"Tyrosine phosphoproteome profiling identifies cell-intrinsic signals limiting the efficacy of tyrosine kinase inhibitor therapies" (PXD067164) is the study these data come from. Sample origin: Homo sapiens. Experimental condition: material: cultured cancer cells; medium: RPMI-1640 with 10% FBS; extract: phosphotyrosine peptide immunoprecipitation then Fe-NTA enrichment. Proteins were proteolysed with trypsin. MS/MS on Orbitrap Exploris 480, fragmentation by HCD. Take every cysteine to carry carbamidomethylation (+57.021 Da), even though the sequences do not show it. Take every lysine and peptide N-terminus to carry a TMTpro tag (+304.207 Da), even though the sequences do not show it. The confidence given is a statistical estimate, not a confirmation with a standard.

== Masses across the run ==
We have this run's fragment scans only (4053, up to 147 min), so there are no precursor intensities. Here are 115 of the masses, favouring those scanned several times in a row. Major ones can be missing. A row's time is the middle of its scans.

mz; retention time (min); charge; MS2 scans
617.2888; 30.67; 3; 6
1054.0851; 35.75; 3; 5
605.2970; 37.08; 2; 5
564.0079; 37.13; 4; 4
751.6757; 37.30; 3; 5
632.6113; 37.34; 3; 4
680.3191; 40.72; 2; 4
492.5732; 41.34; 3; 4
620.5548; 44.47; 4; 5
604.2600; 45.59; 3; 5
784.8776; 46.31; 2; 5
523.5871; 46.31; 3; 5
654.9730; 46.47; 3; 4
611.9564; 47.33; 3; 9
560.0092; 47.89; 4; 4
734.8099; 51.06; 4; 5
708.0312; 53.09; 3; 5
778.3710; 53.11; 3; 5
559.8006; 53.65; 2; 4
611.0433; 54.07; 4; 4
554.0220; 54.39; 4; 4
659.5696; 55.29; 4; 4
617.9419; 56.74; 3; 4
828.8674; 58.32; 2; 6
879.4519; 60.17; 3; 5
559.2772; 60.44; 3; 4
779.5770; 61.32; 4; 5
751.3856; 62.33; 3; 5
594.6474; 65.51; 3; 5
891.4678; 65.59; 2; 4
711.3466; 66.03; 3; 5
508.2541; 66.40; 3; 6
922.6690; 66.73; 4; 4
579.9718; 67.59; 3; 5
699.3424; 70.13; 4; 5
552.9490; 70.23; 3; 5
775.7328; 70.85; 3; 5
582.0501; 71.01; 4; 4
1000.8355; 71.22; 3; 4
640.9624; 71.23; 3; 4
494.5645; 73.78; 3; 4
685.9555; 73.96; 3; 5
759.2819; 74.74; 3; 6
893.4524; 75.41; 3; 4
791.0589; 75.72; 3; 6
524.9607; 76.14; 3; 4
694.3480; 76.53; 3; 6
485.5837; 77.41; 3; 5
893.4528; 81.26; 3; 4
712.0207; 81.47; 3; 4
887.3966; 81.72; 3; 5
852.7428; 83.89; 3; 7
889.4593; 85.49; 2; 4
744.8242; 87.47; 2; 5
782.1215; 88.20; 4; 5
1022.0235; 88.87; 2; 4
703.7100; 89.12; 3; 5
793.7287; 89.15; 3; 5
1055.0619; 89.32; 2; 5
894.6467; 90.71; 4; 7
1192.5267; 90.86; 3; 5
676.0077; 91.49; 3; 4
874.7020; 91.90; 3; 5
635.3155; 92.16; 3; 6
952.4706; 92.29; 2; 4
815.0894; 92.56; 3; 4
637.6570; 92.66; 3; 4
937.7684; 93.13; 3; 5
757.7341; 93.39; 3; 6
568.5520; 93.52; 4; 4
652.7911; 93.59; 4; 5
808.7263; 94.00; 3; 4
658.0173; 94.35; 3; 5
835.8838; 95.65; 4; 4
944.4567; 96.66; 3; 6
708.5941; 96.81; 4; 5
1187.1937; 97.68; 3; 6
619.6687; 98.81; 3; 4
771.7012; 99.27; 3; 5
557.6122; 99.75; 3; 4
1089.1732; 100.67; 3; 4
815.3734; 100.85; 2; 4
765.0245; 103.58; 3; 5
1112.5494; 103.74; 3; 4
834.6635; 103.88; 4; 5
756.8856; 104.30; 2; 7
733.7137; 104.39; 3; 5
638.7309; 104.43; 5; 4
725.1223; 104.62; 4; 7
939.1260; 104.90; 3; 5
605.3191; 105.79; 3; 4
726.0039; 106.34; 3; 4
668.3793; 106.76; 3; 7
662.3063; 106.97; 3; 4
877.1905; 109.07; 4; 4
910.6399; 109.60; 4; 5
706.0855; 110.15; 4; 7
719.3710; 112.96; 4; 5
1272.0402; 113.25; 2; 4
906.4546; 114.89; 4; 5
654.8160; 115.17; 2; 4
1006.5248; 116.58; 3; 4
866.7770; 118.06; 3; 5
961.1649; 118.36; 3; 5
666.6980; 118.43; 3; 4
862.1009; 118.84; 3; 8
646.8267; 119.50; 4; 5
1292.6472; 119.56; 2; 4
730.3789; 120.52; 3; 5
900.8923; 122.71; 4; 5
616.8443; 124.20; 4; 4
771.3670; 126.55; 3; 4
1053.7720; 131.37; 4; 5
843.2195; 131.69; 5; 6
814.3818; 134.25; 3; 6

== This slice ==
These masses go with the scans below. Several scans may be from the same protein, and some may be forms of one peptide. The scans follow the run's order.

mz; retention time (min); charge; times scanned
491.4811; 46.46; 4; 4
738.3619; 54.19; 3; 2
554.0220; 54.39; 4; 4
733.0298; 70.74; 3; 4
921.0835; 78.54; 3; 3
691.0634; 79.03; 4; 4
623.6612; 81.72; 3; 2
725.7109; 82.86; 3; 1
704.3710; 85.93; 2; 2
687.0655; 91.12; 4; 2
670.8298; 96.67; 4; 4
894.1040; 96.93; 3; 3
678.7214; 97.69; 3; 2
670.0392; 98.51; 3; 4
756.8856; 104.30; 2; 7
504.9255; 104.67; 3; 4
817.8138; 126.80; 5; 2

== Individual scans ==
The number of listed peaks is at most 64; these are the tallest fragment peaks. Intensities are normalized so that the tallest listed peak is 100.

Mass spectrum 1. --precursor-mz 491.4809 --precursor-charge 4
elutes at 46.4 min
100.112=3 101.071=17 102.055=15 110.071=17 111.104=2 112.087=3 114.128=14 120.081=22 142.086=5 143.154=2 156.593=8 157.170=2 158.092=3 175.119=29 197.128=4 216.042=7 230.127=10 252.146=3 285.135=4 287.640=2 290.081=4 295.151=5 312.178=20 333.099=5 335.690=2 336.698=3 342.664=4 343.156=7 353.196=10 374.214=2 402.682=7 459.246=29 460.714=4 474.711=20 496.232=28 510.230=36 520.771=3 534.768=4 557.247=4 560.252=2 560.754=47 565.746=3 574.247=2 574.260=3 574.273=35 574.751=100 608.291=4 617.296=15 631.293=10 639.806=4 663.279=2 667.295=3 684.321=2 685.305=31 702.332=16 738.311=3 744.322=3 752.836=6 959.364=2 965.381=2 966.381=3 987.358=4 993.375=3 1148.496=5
Call: ERDY(+79.97)AEIQDFHR (confidence 0.99)
Source protein: Partitioning defective 3 homolog (PARD3, Q8TEW0)
What each peak is: b6++ (574.751), b5++ (510.230), y4 (574.273), y5-NH3 (685.305), y1 (175.119), y3 (459.246), immonium F (120.081), y2 (312.178), b4++ (474.711), immonium Q (101.071), immonium H (110.071), y5 (702.332), immonium E (102.055), y3++ (230.127), b7++ (631.293), b3++ (353.196), y2++ (156.593), y5-NH3++ (343.156), immonium Y(ph) (216.042), b9++ (752.836), b6 (1148.496), y2-NH3 (295.151), y5-H2O++ (342.664), int. FH (285.135), y4-NH3 (557.247), y1-NH3 (158.092), b6-H2O++ (565.746), immonium R-NH3 (112.087), b9-NH3++ (744.322), y5-H2O (684.321), y4++ (287.640)

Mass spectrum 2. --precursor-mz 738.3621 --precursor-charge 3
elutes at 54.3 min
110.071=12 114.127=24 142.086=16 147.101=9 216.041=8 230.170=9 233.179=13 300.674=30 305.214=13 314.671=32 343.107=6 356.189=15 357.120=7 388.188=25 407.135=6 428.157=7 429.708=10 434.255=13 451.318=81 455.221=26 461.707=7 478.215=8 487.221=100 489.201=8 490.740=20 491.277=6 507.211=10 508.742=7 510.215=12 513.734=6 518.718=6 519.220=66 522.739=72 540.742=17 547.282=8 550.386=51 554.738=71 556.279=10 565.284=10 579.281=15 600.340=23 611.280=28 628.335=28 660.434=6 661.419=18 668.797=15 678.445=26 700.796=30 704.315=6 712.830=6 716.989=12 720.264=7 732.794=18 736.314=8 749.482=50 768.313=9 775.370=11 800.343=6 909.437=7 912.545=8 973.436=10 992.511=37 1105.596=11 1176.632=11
Call: EGHM(+15.99)M(+15.99)DALY(+79.97)AQVK (confidence 0.99)
Source protein: Partitioning defective 3 homolog (PARD3, Q8TEW0)
What each peak is: y1 (451.318), b7++ (554.738), b6++ (519.220), y2 (550.386), y4 (749.482), y5 (992.511), b3++ (314.671), b8++ (611.280), b3 (628.335), y3 (678.445), b4++ (388.188), a3 (600.340), b9++ (732.794), y3-NH3 (661.419), cleaved tag (305.214), b1 (434.255), b6-H2O++ (510.215), immonium H (110.071), b4 (775.370), y7 (1176.632), y6 (1105.596), b6-CH4SO (973.436), b10++ (768.313), immonium Y(ph) (216.041), int. LY(+79.97) (357.120), int. ALY(+79.97) (428.157), b5++ (461.707), b2 (491.277), y3-H2O (660.434)

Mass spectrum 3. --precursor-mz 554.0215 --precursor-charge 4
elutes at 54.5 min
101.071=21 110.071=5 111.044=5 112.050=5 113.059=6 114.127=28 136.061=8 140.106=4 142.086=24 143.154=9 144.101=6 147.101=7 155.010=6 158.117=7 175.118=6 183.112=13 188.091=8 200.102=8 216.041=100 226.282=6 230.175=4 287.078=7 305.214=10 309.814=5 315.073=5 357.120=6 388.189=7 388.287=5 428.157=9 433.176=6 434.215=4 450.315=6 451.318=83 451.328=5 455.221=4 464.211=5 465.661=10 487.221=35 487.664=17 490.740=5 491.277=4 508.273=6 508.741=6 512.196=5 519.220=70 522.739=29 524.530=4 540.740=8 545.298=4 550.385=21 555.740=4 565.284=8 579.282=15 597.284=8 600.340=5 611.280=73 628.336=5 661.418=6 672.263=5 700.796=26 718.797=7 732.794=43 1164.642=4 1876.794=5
Same neutral mass as scan 2, at another charge and at about the same time. The peaks in common include scan 2's b2, b3, b4++, b6++, b8++, b9++, y1 and y2.
Call: EGHM(+15.99)M(+15.99)DALY(+79.97)AQVK (confidence 0.99)
Source protein: Partitioning defective 3 homolog (PARD3, Q8TEW0)
What each peak is: immonium Y(ph) (216.041), y1 (451.318), b8++ (611.280), b6++ (519.220), b9++ (732.794), immonium Q (101.071), y2 (550.385), cleaved tag (305.214), int. ALY(+79.97) (428.157), b4++ (388.189), y3-NH3 (661.418), b3 (628.336), a3 (600.340), immonium H (110.071), b2 (491.277)

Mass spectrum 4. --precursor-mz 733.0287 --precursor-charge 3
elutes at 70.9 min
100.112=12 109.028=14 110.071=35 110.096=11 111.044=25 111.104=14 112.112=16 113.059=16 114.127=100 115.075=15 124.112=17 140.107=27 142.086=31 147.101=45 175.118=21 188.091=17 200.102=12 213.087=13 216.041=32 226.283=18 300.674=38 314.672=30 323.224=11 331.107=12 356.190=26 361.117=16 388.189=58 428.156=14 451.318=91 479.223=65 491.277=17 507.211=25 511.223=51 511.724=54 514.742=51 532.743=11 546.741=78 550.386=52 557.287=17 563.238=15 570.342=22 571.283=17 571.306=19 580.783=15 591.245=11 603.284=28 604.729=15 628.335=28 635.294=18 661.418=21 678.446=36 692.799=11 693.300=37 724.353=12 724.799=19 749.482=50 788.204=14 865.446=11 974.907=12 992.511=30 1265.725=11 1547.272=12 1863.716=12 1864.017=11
Compared with scan 3, this peptide measures about 15.99 Da lighter. Shared peaks include that scan's b2, b3, b4++, y1 and y2. Moved by the same mass, divided by the ion's charge: scan 3's b6++ to 511.223, b8++ to 603.284, b9++ to 724.799.
Call: EGHM(+15.99)MDALY(+79.97)AQVK (confidence 0.98)
Source protein: Partitioning defective 3 homolog (PARD3, Q8TEW0)
What each peak is: y1 (451.318), b7++ (546.741), b4++ (388.189), b6++ 13C (511.724), y2 (550.386), b6++ (511.223), y4 (749.482), y3 (678.446), immonium H (110.071), immonium Y(ph) (216.041), b3++ (314.672), y5 (992.511), b8++ (603.284), b3 (628.335), y3-NH3 (661.418), b9++ (724.799), b2 (491.277), int. ALY(+79.97) (428.156)

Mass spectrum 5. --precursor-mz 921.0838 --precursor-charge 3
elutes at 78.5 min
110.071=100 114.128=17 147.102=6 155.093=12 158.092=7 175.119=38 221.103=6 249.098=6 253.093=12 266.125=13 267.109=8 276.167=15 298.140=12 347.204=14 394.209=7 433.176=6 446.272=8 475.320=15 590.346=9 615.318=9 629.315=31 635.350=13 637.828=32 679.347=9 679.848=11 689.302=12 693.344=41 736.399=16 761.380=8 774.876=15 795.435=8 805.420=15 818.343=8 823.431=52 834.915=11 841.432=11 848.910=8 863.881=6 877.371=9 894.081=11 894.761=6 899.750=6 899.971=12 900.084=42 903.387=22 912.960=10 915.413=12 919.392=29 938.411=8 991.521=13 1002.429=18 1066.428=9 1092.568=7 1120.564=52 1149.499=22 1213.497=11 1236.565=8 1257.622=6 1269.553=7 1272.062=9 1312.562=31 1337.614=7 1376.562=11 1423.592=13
Call: GLCTSPAEHQYFM(+15.99)TEY(+79.97)VATR (confidence 0.99)
Source protein: Mitogen-activated protein kinase 7 (MAPK7, Q13164)
What each peak is: immonium H (110.071), b5 (823.431), b8 (1120.564), b10++ (693.344), y1 (175.119), b9++ (629.315), y10-CH4SO (1312.562), y7 (919.392), y9-CH4SO (1149.499), y8-CH4SO (1002.429), b4 (736.399), b5-H2O (805.420), b2 (475.320), b11++ (774.876), y2 (276.167), y3 (347.204), b3 (635.350), int. HQ (266.125), b7 (991.521), p-NH3+++ (915.413), int. PAE (298.140), y5 (689.302), y10 (1376.562), y9 (1213.497), y8 (1066.428), y6 (818.343), y4 (446.272), a5 (795.435), int. EH (267.109), y1-NH3 (158.092), a8 (1092.568), b9 (1257.622), p-CH4SO+++ (899.750), int. EH-H2O (249.098)

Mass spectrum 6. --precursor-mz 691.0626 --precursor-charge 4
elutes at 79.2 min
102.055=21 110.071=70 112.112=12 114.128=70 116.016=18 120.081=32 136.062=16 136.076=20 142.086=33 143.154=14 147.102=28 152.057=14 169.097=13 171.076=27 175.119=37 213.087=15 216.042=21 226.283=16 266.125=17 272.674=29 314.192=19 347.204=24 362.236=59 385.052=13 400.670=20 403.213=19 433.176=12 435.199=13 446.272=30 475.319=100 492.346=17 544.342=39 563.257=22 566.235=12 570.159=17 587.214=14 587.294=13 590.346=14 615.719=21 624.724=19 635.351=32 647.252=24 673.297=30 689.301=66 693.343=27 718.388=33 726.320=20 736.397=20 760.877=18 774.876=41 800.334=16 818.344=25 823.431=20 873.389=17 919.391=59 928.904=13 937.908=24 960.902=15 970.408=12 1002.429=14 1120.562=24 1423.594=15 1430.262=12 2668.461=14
The same neutral mass as scan 5, at another charge. Recurring here: scan 5's b10++, b11++, y1, y3, y4, y5, y6 and y7.
Call: GLCTSPAEHQYFM(+15.99)TEY(+79.97)VATR (confidence 0.99)
Source protein: Mitogen-activated protein kinase 7 (MAPK7, Q13164)
What each peak is: b2 (475.319), immonium H (110.071), y5 (689.301), b1 (362.236), y7 (919.391), b11++ (774.876), y1 (175.119), b4-H2O (718.388), immonium F (120.081), b3 (635.351), y4 (446.272), b10++ (693.343), y6 (818.344), b8 (1120.562), y3 (347.204), int. PAEHQ (563.257), immonium Y(ph) (216.042), immonium E (102.055), int. PAEHQY (726.320), b4 (736.397), immonium Y (136.076), b5 (823.431), y6-H2O++ (400.670), int. HQ (266.125), y6-H2O (800.334), y15-H2O++ (960.902), y8-CH4SO (1002.429), int. PA (169.097), int. PAEH (435.199)

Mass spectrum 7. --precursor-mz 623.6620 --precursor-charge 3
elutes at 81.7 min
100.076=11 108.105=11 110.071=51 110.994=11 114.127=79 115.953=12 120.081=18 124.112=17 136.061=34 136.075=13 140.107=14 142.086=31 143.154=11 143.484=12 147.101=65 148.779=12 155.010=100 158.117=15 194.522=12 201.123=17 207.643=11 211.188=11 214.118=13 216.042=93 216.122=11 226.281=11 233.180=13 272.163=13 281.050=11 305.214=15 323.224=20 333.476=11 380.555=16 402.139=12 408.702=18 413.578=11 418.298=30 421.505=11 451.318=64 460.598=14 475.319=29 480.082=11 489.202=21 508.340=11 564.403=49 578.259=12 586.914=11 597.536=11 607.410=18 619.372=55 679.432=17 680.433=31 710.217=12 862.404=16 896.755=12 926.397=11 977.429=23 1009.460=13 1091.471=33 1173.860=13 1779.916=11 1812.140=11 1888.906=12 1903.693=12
Call: IGSGY(+79.97)DNVDIK (confidence 0.99)
Source protein: C-terminal-binding protein 2 (CTBP2, P56545)
What each peak is: immonium Y(ph) (216.042), y1 (451.318), b4 (619.372), y2 (564.403), b7 (1091.471), b1 (418.298), b2 (475.319), b6 (977.429), y3 (679.432), b5 (862.404), cleaved tag (305.214), immonium Y (136.075)

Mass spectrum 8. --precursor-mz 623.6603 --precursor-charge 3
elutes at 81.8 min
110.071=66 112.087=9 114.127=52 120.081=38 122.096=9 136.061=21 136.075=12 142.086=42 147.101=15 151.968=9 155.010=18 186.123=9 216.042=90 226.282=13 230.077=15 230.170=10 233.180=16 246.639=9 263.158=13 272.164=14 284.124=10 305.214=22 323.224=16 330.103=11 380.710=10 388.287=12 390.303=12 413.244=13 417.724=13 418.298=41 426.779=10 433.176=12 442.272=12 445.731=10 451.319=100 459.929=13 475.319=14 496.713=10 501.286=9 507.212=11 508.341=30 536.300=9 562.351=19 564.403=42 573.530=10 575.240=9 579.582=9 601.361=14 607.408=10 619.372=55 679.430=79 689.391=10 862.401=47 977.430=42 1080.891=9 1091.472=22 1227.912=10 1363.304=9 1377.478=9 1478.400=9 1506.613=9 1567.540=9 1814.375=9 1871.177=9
The same precursor as scan 7 and at about the same time. Shared peaks include that scan's b2, b4, b5, b6, b7, y1, y2 and y3.
Call: IGSGY(+79.97)DNVDIK (confidence 0.99)
Source protein: C-terminal-binding protein 2 (CTBP2, P56545)
What each peak is: y1 (451.319), immonium Y(ph) (216.042), y3 (679.430), b4 (619.372), b5 (862.401), b6 (977.430), y2 (564.403), b1 (418.298), b7 (1091.472), cleaved tag (305.214), b3 (562.351), b4-H2O (601.361), b2 (475.319), immonium Y (136.075), a1 (390.303)

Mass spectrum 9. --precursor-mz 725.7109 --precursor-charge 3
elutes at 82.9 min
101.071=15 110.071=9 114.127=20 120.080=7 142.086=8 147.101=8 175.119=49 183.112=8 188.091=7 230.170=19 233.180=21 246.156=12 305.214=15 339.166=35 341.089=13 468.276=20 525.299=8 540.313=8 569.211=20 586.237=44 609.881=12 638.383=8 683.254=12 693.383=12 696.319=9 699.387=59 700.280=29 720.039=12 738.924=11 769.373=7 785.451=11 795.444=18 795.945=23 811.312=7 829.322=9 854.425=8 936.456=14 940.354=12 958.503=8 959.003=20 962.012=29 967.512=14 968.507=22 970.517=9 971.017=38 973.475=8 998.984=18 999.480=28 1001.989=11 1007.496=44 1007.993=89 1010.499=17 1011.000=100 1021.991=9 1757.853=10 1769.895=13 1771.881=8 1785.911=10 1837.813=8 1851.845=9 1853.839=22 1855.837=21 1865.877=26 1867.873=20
Call: YGLFKEENPY(+79.97)AR (confidence 0.99)
Source protein: Pituitary tumor-transforming gene 1 protein-interacting protein (PTTG1IP, P53801)
What each peak is: y1 (175.119), y4 (586.237), y5 (700.280), b8++ 13C (795.945), b1 (468.276), y4-NH3 (569.211), b8++ (795.444), cleaved tag (305.214), p-NH3+++ (720.039), y2 (246.156), y7-H2O (940.354), y5-NH3 (683.254), b4 (785.451), y6 (829.322), b2 (525.299), y11++ (854.425), b3 (638.383), immonium F (120.080), y6-H2O (811.312), y9++ (769.373)

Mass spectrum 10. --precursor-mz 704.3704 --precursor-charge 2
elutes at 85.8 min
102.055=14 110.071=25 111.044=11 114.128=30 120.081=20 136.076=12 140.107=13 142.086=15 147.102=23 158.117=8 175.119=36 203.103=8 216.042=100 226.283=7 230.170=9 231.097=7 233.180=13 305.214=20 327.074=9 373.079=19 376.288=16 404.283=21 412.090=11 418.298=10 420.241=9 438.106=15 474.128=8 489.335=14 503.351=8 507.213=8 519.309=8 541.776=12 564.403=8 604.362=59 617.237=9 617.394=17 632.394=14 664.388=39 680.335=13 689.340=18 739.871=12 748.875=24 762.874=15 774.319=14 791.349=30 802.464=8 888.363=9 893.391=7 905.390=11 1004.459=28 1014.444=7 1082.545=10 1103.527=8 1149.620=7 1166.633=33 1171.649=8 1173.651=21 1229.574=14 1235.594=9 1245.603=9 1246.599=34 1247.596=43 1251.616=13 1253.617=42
Call: VVNPYY(+79.97)LR (confidence 0.50); VVNPY(+79.97)YLR (confidence 0.45)
Source protein: 5'-AMP-activated protein kinase catalytic subunit alpha-1 (PRKAA1, Q13131)
What each peak is (first sequence): immonium Y(ph) (216.042), y1 (175.119), y5 (791.349), y7 (1004.459), b1 (404.283), cleaved tag (305.214), b3 (617.394), a1 (376.288), y5-NH3 (774.319), immonium Y (136.076), y6 (905.390), y6-NH3 (888.363), b2 (503.351)

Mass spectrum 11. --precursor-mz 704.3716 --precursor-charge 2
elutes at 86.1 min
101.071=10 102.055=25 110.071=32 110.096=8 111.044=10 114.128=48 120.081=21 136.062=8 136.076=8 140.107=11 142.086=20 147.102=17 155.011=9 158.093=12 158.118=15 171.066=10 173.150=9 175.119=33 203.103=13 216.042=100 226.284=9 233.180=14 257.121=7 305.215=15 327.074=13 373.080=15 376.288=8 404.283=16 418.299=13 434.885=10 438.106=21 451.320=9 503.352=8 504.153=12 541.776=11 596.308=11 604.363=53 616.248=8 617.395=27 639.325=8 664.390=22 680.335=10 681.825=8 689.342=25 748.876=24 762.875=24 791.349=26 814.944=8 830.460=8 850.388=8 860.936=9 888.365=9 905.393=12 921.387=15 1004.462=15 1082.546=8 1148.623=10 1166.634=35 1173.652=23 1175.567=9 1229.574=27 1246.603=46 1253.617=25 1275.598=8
Call: VVNPYY(+79.97)LR (confidence 0.50); VVNPY(+79.97)YLR (confidence 0.50)
Source protein: 5'-AMP-activated protein kinase catalytic subunit alpha-1 (PRKAA1, Q13131)
What each peak is (first sequence): immonium Y(ph) (216.042), y1 (175.119), b3 (617.395), y5 (791.349), b1 (404.283), cleaved tag (305.215), y7 (1004.462), y6 (905.393), y1-NH3 (158.093), y6-NH3 (888.365), immonium Y (136.076), a1 (376.288), b2 (503.352)

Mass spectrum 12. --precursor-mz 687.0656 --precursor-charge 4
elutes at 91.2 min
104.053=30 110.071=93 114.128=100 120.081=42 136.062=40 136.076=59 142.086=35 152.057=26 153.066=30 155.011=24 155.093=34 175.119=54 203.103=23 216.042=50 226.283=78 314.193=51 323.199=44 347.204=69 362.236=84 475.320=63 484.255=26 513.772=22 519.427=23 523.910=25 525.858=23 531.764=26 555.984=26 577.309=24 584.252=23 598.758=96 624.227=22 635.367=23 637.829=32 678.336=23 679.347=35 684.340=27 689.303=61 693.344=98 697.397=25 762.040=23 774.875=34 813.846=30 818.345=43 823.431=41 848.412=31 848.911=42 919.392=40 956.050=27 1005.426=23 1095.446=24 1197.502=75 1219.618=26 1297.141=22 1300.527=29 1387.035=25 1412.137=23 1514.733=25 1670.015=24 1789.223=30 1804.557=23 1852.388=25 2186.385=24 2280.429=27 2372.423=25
Against scan 6, this peptide measures about 15.99 Da lighter. Shared peaks include scan 6's b5, b10++, b11++, y1, y3, y5, y6 and y7.
Call: GLCTSPAEHQYFMTEY(+79.97)VATR (confidence 0.99)
Source protein: Mitogen-activated protein kinase 7 (MAPK7, Q13164)
What each peak is: b10++ (693.344), immonium H (110.071), b1 (362.236), y9 (1197.502), y3 (347.204), b2 (475.320), y5 (689.303), immonium Y (136.076), y1 (175.119), immonium Y(ph) (216.042), y6 (818.345), b12++ 13C (848.911), immonium F (120.081), b5 (823.431), y7 (919.392), b11++ (774.875), b12++ (848.412), immonium M (104.053), b10-H2O++ (684.340), y16++ (1005.426)

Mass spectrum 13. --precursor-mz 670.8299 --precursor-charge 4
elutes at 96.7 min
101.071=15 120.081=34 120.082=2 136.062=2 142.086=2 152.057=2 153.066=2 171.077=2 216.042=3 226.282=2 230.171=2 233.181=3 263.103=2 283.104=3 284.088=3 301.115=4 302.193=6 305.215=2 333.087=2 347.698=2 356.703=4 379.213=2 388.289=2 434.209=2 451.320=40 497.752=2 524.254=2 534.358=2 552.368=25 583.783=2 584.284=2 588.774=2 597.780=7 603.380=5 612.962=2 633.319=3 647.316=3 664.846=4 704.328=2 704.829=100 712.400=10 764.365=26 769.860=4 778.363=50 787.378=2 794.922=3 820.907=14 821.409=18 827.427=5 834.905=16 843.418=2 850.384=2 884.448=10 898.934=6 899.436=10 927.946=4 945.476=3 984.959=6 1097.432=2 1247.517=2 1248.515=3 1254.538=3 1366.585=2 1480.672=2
Call: YY(+79.97)RPTEVDFLQGDCTK (confidence 0.75); Y(+79.97)YRPTEVDFLQGDCTK (confidence 0.25)
Source protein: GDP-mannose 4,6 dehydratase (GMDS, O60547)
What each peak is (first sequence): b8++ (704.829), b9++ (778.363), y1 (451.320), immonium F (120.081), y2 (552.368), b10++ (834.905), immonium Q (101.071), y5 (884.448), b11++ 13C (899.436), y3 (712.400), b6++ (597.780), b11++ (898.934), b13++ (984.959), y4 (827.427), int. QGD (301.115), y3++ (356.703), b7++ (647.316), immonium Y(ph) (216.042), cleaved tag (305.215), int. GDC (333.087), b3-NH3 (850.384), y6-H2O++ (497.752), y3-H2O++ (347.698), int. DF (263.103), b6-H2O++ (588.774), y2-H2O (534.358), b3++ (434.209), b5-H2O++ (524.254)

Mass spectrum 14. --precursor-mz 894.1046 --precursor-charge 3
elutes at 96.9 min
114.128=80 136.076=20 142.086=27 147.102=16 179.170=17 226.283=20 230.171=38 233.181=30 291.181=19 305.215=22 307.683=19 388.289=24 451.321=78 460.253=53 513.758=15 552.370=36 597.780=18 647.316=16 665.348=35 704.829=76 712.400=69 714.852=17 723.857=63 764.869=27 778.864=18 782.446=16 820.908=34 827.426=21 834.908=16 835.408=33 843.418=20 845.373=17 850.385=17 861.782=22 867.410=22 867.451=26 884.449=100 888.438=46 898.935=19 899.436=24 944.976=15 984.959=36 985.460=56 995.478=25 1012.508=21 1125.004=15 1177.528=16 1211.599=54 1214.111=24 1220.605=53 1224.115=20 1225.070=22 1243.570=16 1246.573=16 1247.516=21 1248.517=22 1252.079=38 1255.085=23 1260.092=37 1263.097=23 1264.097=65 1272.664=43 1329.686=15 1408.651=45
Call: YY(+79.97)RPTEVDFLQGDCTK (confidence 0.70); Y(+79.97)YRPTEVDFLQGDCTK (confidence 0.30)
Source protein: GDP-mannose 4,6 dehydratase (GMDS, O60547)
What each peak is (first sequence): y5 (884.449), y1 (451.321), b8++ (704.829), y3 (712.400), b13++ 13C (985.460), p-NH3+++ (888.438), b8 (1408.651), y8 (1272.664), y2 (552.370), b13++ (984.959), y6-NH3 (995.478), b11++ 13C (899.436), cleaved tag (305.215), b3 (867.410), y6 (1012.508), y4 (827.426), immonium Y (136.076), b11++ (898.935), b6++ (597.780), b3-NH3 (850.385), b6-NH3 (1177.528), b10++ (834.908), b7++ (647.316)

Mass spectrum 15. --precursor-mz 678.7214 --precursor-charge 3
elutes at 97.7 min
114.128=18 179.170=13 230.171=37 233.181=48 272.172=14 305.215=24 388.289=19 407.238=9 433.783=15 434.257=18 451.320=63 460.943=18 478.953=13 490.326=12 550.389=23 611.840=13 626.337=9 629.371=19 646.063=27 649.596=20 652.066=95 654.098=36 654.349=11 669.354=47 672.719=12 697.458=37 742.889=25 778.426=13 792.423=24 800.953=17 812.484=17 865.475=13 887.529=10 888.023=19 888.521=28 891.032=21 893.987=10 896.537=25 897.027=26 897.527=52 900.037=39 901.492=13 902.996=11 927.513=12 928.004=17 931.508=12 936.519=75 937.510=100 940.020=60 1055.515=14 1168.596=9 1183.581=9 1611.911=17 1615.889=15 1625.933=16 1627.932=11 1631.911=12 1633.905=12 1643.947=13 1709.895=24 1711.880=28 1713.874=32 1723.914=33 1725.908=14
Call: EKLY(+79.97)DFVK (confidence 0.99)
Source protein: Phosphatidylinositol 3,4,5-trisphosphate 5-phosphatase 1 (INPP5D, Q92835)
What each peak is: y1 (451.320), b5++ (669.354), y3 (697.458), p-H3PO4+++ (646.063), b6++ (742.889), cleaved tag (305.215), b7++ (792.423), y2 (550.389), b1 (434.257), y7++ (800.953), y4 (812.484), b2++ (433.783), y5 (1055.515), b4++ (611.840), b3++ (490.326), p-H2O+++ (672.719), y6 (1168.596)

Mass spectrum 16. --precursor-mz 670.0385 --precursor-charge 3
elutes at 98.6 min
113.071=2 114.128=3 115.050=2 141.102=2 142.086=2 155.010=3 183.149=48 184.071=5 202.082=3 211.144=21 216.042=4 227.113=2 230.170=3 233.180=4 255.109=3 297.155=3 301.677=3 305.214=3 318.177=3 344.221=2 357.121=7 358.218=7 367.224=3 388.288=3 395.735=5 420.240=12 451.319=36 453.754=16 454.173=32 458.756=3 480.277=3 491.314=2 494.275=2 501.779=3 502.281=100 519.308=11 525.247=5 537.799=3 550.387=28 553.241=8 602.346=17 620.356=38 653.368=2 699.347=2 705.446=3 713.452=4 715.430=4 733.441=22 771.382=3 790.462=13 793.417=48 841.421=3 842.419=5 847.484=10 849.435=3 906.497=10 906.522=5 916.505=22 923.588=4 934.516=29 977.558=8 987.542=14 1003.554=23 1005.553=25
Call: DVTIGGSAPIY(+79.97)VK (confidence 0.99)
Source protein: Partitioning defective 3 homolog (PARD3, Q8TEW0)
What each peak is: y5++ (502.281), int. PI-CO (183.149), y3 (793.417), b3 (620.356), y1 (451.319), int. PIY(+79.97) (454.173), b7 (934.516), y2 (550.387), b8 (1005.553), y5 (1003.554), b7-H2O (916.505), b4 (733.441), int. PI (211.144), b3-H2O (602.346), y4++ (453.754), b8-H2O (987.542), b5 (790.462), b1 (420.240), b2 (519.308), y4 (906.497), b6 (847.484), int. PIY(+79.97)V (553.241), a8 (977.558), int. IY(+79.97) (357.121), int. GGS-H2O (184.071), a7 (906.522), immonium Y(ph) (216.042), b4-H2O (715.430), y6++ (537.799), int. GGS (202.082), cleaved tag (305.214), a4 (705.446), int. GG (115.050), a2 (491.314)

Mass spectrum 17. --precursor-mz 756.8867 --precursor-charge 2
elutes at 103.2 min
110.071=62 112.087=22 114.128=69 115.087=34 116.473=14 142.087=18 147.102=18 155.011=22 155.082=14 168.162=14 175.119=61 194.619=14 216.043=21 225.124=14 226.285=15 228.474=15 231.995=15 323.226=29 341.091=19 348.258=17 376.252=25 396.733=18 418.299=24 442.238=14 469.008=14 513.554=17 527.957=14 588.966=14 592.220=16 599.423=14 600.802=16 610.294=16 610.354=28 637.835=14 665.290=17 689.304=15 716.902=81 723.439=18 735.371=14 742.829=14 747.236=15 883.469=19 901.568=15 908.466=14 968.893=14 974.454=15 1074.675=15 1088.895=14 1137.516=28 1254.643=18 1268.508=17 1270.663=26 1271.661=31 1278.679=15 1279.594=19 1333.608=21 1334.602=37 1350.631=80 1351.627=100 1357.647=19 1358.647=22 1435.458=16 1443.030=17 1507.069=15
Call: AYALCVLY(+79.97)R (confidence 0.90)
Source protein: Phosphatidylinositol 3,4,5-trisphosphate 5-phosphatase 1 (INPP5D, Q92835)
What each peak is: y1 (175.119), b3 (610.354), y8 (1137.516), b1 (376.252), immonium R-NH3 (112.087), immonium Y(ph) (216.043), b5 (883.469), b4 (723.439), a1 (348.258), y7 (974.454)

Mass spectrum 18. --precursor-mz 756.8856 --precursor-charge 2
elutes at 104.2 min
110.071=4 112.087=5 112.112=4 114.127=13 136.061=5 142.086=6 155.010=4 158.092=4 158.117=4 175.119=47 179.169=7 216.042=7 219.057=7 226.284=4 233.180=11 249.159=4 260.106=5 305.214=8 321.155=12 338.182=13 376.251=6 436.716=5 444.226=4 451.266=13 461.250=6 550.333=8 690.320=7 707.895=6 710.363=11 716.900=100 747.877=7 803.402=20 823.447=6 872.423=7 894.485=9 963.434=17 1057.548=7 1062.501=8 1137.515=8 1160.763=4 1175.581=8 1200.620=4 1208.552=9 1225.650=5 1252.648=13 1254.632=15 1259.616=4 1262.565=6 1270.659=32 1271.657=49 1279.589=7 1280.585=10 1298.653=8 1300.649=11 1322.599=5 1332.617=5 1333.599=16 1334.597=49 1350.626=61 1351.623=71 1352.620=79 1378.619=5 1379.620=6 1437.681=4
Same precursor as scan 17. A modification may sit on another residue here, which would move the fragments between the two sites. Recurring here: that scan's b1, y1 and y8.
Call: AY(+79.97)ALCVLYR (confidence 0.99)
Source protein: Phosphatidylinositol 3,4,5-trisphosphate 5-phosphatase 1 (INPP5D, Q92835)
What each peak is: y1 (175.119), b4 (803.402), b5 (963.434), y3 (451.266), y2 (338.182), y2-NH3 (321.155), y5 (710.363), y7 (894.485), b6 (1062.501), b7 (1175.581), cleaved tag (305.214), y4 (550.333), y8 (1137.515), p-H2O++ (747.877), b3 (690.320), immonium Y(ph) (216.042), y6 (823.447), p-H3PO4++ (707.895), b1 (376.251), immonium R-NH3 (112.087), y1-NH3 (158.092), int. ALCV (444.226)

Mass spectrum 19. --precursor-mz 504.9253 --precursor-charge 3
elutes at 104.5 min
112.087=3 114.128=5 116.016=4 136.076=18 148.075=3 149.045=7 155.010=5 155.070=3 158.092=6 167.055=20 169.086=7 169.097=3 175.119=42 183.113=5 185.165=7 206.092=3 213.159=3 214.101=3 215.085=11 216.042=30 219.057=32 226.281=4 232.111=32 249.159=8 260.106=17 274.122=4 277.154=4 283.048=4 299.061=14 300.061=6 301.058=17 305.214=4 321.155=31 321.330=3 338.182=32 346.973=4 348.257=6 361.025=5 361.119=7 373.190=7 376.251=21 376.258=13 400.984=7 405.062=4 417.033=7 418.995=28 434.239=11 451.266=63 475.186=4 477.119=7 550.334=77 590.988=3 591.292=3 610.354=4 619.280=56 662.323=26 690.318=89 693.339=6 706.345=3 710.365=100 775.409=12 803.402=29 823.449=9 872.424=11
Same neutral mass as scan 18, in a different charge state and at about the same time. The peaks in common include that scan's b3, b4, y1, y2, y3, y4, y5 and y6.
Call: AY(+79.97)ALCVLYR (confidence 0.99)
Source protein: Phosphatidylinositol 3,4,5-trisphosphate 5-phosphatase 1 (INPP5D, Q92835)
What each peak is: y5 (710.365), b3 (690.318), y4 (550.334), y3 (451.266), b2 (619.280), y1 (175.119), y2 (338.182), int. CV-CO (232.111), y2-NH3 (321.155), immonium Y(ph) (216.042), b4 (803.402), a3 (662.323), b1 (376.251), immonium Y (136.076), int. CV (260.106), a4 (775.409), y3-NH3 (434.239), y6 (823.449), int. LY-CO (249.159), int. LCV (373.190), int. VL-CO (185.165), y1-NH3 (158.092), a1 (348.257), y5-NH3 (693.339), int. LC (274.122), int. LY (277.154), cleaved tag (305.214), immonium R-NH3 (112.087), a2 (591.292), int. VL (213.159)

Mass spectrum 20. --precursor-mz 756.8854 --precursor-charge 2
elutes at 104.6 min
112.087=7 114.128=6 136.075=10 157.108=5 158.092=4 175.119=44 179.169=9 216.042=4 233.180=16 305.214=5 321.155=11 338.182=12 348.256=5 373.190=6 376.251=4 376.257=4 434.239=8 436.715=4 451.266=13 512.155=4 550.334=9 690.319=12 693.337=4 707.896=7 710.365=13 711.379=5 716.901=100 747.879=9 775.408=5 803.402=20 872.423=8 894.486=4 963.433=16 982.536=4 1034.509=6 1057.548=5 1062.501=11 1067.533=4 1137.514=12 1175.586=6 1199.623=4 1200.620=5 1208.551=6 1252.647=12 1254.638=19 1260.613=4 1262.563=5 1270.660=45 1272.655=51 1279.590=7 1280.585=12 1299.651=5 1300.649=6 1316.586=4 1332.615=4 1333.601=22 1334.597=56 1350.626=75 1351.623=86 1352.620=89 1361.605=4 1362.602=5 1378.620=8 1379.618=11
The same precursor as scan 18 and at about the same time. Shared peaks include that scan's b7, y1, y2, y3, y4, y5, y7 and y8.
Call: AY(+79.97)ALCVLYR (confidence 0.99)
Source protein: Phosphatidylinositol 3,4,5-trisphosphate 5-phosphatase 1 (INPP5D, Q92835)
What each peak is: y1 (175.119), b4 (803.402), b5 (963.433), y5 (710.365), y3 (451.266), b3 (690.319), y2 (338.182), y8 (1137.514), b6 (1062.501), y2-NH3 (321.155), immonium Y (136.075), y4 (550.334), p-H2O++ (747.879), y3-NH3 (434.239), immonium R-NH3 (112.087), p-H3PO4++ (707.896), b7 (1175.586), a6 (1034.509), int. LCV (373.190), y1-H2O (157.108), cleaved tag (305.214), a4 (775.408), a1 (348.256), immonium Y(ph) (216.042), y5-NH3 (693.337), b1 (376.251), y1-NH3 (158.092), y7 (894.486)

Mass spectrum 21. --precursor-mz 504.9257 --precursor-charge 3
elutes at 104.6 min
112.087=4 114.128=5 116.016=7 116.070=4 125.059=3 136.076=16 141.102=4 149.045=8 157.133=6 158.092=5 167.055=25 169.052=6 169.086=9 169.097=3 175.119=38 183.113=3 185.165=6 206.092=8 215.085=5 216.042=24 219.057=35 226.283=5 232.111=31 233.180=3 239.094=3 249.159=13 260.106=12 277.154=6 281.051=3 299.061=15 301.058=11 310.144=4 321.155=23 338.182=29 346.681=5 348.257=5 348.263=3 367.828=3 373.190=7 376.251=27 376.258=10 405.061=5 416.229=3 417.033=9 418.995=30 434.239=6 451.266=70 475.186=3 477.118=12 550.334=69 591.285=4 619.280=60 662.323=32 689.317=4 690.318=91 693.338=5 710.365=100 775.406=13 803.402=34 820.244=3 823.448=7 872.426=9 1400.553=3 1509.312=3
The same neutral mass as scan 20, in a different charge state and at about the same time. Recurring here: that scan's b1, b3, b4, y1, y2, y3, y4 and y5.
Call: AY(+79.97)ALCVLYR (confidence 0.99)
Source protein: Phosphatidylinositol 3,4,5-trisphosphate 5-phosphatase 1 (INPP5D, Q92835)
What each peak is: y5 (710.365), b3 (690.318), y3 (451.266), y4 (550.334), b2 (619.280), y1 (175.119), b4 (803.402), a3 (662.323), int. CV-CO (232.111), y2 (338.182), b1 (376.251), immonium Y(ph) (216.042), y2-NH3 (321.155), immonium Y (136.076), int. LY-CO (249.159), a4 (775.406), int. CV (260.106), y6 (823.448), int. LCV (373.190), int. LY (277.154), y3-NH3 (434.239), y1-NH3 (158.092), a1 (348.257), y5-NH3 (693.338), a2 (591.285), immonium R-NH3 (112.087)

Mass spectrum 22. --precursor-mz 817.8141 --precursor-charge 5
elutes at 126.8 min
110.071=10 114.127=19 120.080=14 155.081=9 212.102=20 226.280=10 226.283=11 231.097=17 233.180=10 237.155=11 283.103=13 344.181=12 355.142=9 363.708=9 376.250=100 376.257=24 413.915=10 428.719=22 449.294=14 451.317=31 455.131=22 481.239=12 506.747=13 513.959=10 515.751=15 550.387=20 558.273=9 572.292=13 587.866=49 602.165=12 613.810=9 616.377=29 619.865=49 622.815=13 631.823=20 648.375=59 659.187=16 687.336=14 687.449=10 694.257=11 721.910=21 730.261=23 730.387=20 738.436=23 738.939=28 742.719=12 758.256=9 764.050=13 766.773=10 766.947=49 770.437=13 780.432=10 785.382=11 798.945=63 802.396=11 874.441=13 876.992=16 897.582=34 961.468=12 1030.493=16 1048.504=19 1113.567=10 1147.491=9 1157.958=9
Call: APPCSGSSITEIINPNY(+79.97)M(+15.99)GVGPFGPPM(+15.99)PLHVK (confidence 0.55); APPCSGSSIT(+79.97)EIINPNYM(+15.99)GVGPFGPPM(+15.99)PLHVK (confidence 0.30); APPCSGSS(+79.97)ITEIINPNYM(+15.99)GVGPFGPPM(+15.99)PLHVK (confidence 0.15)
Source protein: Phosphatidylinositol 3,4,5-trisphosphate 5-phosphatase 1 (INPP5D, Q92835)
What each peak is (first sequence): b1 (376.250), y12++ (798.945), y9++ (648.375), y12-CH4SO++ (766.947), y8-CH4SO++ (587.866), y8++ (619.865), y5 (897.582), y1 (451.317), y9-CH4SO++ (616.377), y11-CH4SO++ 13C (738.939), y11-CH4SO++ (738.436), int. PNY(+79.97) (455.131), y10++ (721.910), y2 (550.387), b4 (730.387), int. NP (212.102), b8 (1048.504), int. TE (231.097), int. PNY(+79.97)M(+15.99)G (659.187), b8-H2O (1030.493), y14++ (876.992), immonium F (120.080), y5++ (449.294), y11++ (770.437), b6 (874.441), b7 (961.468), int. ITE (344.181), int. PNY(+79.97)M(+15.99) (602.165), y18+++ (785.382), y3 (687.449), y11+++ (513.959), immonium H (110.071), int. PPC (355.142), int. PNY(+79.97)M(+15.99)GV (758.256), int. GP (155.081)

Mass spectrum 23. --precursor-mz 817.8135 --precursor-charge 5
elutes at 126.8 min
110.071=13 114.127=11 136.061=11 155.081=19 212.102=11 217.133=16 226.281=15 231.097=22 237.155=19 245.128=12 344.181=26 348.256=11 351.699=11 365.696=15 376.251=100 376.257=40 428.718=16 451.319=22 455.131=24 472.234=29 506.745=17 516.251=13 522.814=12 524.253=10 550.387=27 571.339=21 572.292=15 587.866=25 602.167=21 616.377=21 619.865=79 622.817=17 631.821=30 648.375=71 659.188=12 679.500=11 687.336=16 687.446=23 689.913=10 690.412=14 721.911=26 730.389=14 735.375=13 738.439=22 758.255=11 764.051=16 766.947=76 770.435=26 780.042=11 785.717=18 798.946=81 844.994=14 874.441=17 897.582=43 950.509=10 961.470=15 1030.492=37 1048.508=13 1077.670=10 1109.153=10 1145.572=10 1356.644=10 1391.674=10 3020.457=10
Call: APPCSGSSITEIINPNY(+79.97)M(+15.99)GVGPFGPPM(+15.99)PLHVK (confidence 0.95)
Source protein: Phosphatidylinositol 3,4,5-trisphosphate 5-phosphatase 1 (INPP5D, Q92835)
What each peak is: b1 (376.251), y12++ (798.946), y8++ (619.865), y12-CH4SO++ (766.947), y9++ (648.375), y5 (897.582), b8-H2O (1030.492), y2 (550.387), y10++ (721.911), y11++ (770.435), int. ITE (344.181), y8-CH4SO++ (587.866), int. PNY(+79.97) (455.131), y3 (687.446), y1 (451.319), int. TE (231.097), y11-CH4SO++ (738.439), y9-CH4SO++ (616.377), int. PNY(+79.97)M(+15.99) (602.167), y7++ (571.339), int. GP (155.081), b6 (874.441), int. PF-CO (217.133), b7 (961.470), y10-CH4SO++ 13C (690.412), b4 (730.389), b8 (1048.508), immonium H (110.071), int. PNY(+79.97)M(+15.99)G (659.188), y6++ (522.814), int. PF (245.128), int. PNY(+79.97)M(+15.99)GV (758.255), int. NP (212.102), a1 (348.256), y7-CH4SO (1077.670), y10-CH4SO++ (689.913), b11 (1391.674), y15++ (950.509)

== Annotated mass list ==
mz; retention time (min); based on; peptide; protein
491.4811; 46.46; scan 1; ERDY(+79.97)AEIQDFHR; PARD3
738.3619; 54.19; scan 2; EGHM(+15.99)M(+15.99)DALY(+79.97)AQVK; PARD3
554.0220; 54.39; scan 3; EGHM(+15.99)M(+15.99)DALY(+79.97)AQVK; PARD3
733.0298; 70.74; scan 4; EGHM(+15.99)MDALY(+79.97)AQVK; PARD3
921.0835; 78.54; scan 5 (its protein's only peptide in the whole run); GLCTSPAEHQYFM(+15.99)TEY(+79.97)VATR; MAPK7 (rests on one peptide)
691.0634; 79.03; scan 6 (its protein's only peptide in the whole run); GLCTSPAEHQYFM(+15.99)TEY(+79.97)VATR; MAPK7 (rests on one peptide)
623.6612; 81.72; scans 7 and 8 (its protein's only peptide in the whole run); IGSGY(+79.97)DNVDIK; CTBP2 (rests on one peptide)
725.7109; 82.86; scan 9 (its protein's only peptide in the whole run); YGLFKEENPY(+79.97)AR; PTTG1IP (rests on one peptide)
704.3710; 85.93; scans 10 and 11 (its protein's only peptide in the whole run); VVNPYY(+79.97)LR (site uncertain); PRKAA1 (rests on one peptide)
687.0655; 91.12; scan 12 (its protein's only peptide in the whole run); GLCTSPAEHQYFMTEY(+79.97)VATR; MAPK7 (rests on one peptide)
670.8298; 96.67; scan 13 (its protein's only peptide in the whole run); YY(+79.97)RPTEVDFLQGDCTK (site uncertain); GMDS (rests on one peptide)
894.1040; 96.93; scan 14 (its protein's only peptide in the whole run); YY(+79.97)RPTEVDFLQGDCTK (site uncertain); GMDS (rests on one peptide)
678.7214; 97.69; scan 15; EKLY(+79.97)DFVK; INPP5D
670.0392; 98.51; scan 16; DVTIGGSAPIY(+79.97)VK; PARD3
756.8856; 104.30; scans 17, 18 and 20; AY(+79.97)ALCVLYR; INPP5D
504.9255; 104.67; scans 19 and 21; AY(+79.97)ALCVLYR; INPP5D
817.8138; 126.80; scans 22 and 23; APPCSGSSITEIINPNY(+79.97)M(+15.99)GVGPFGPPM(+15.99)PLHVK; INPP5D

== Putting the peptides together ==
- Scans 1, 2, 3, 4 and 16: 3 peptides of Partitioning defective 3 homolog (PARD3, Q8TEW0). These scans cover residues 479-491, 1077-1088 and 1119-1131 of its 1356 residues.
- Scans 15, 17, 18, 19, 20, 21, 22 and 23: 3 peptides of Phosphatidylinositol 3,4,5-trisphosphate 5-phosphatase 1 (INPP5D, Q92835). These scans cover residues 39-47, 862-869 and 899-930 of its 1189 residues.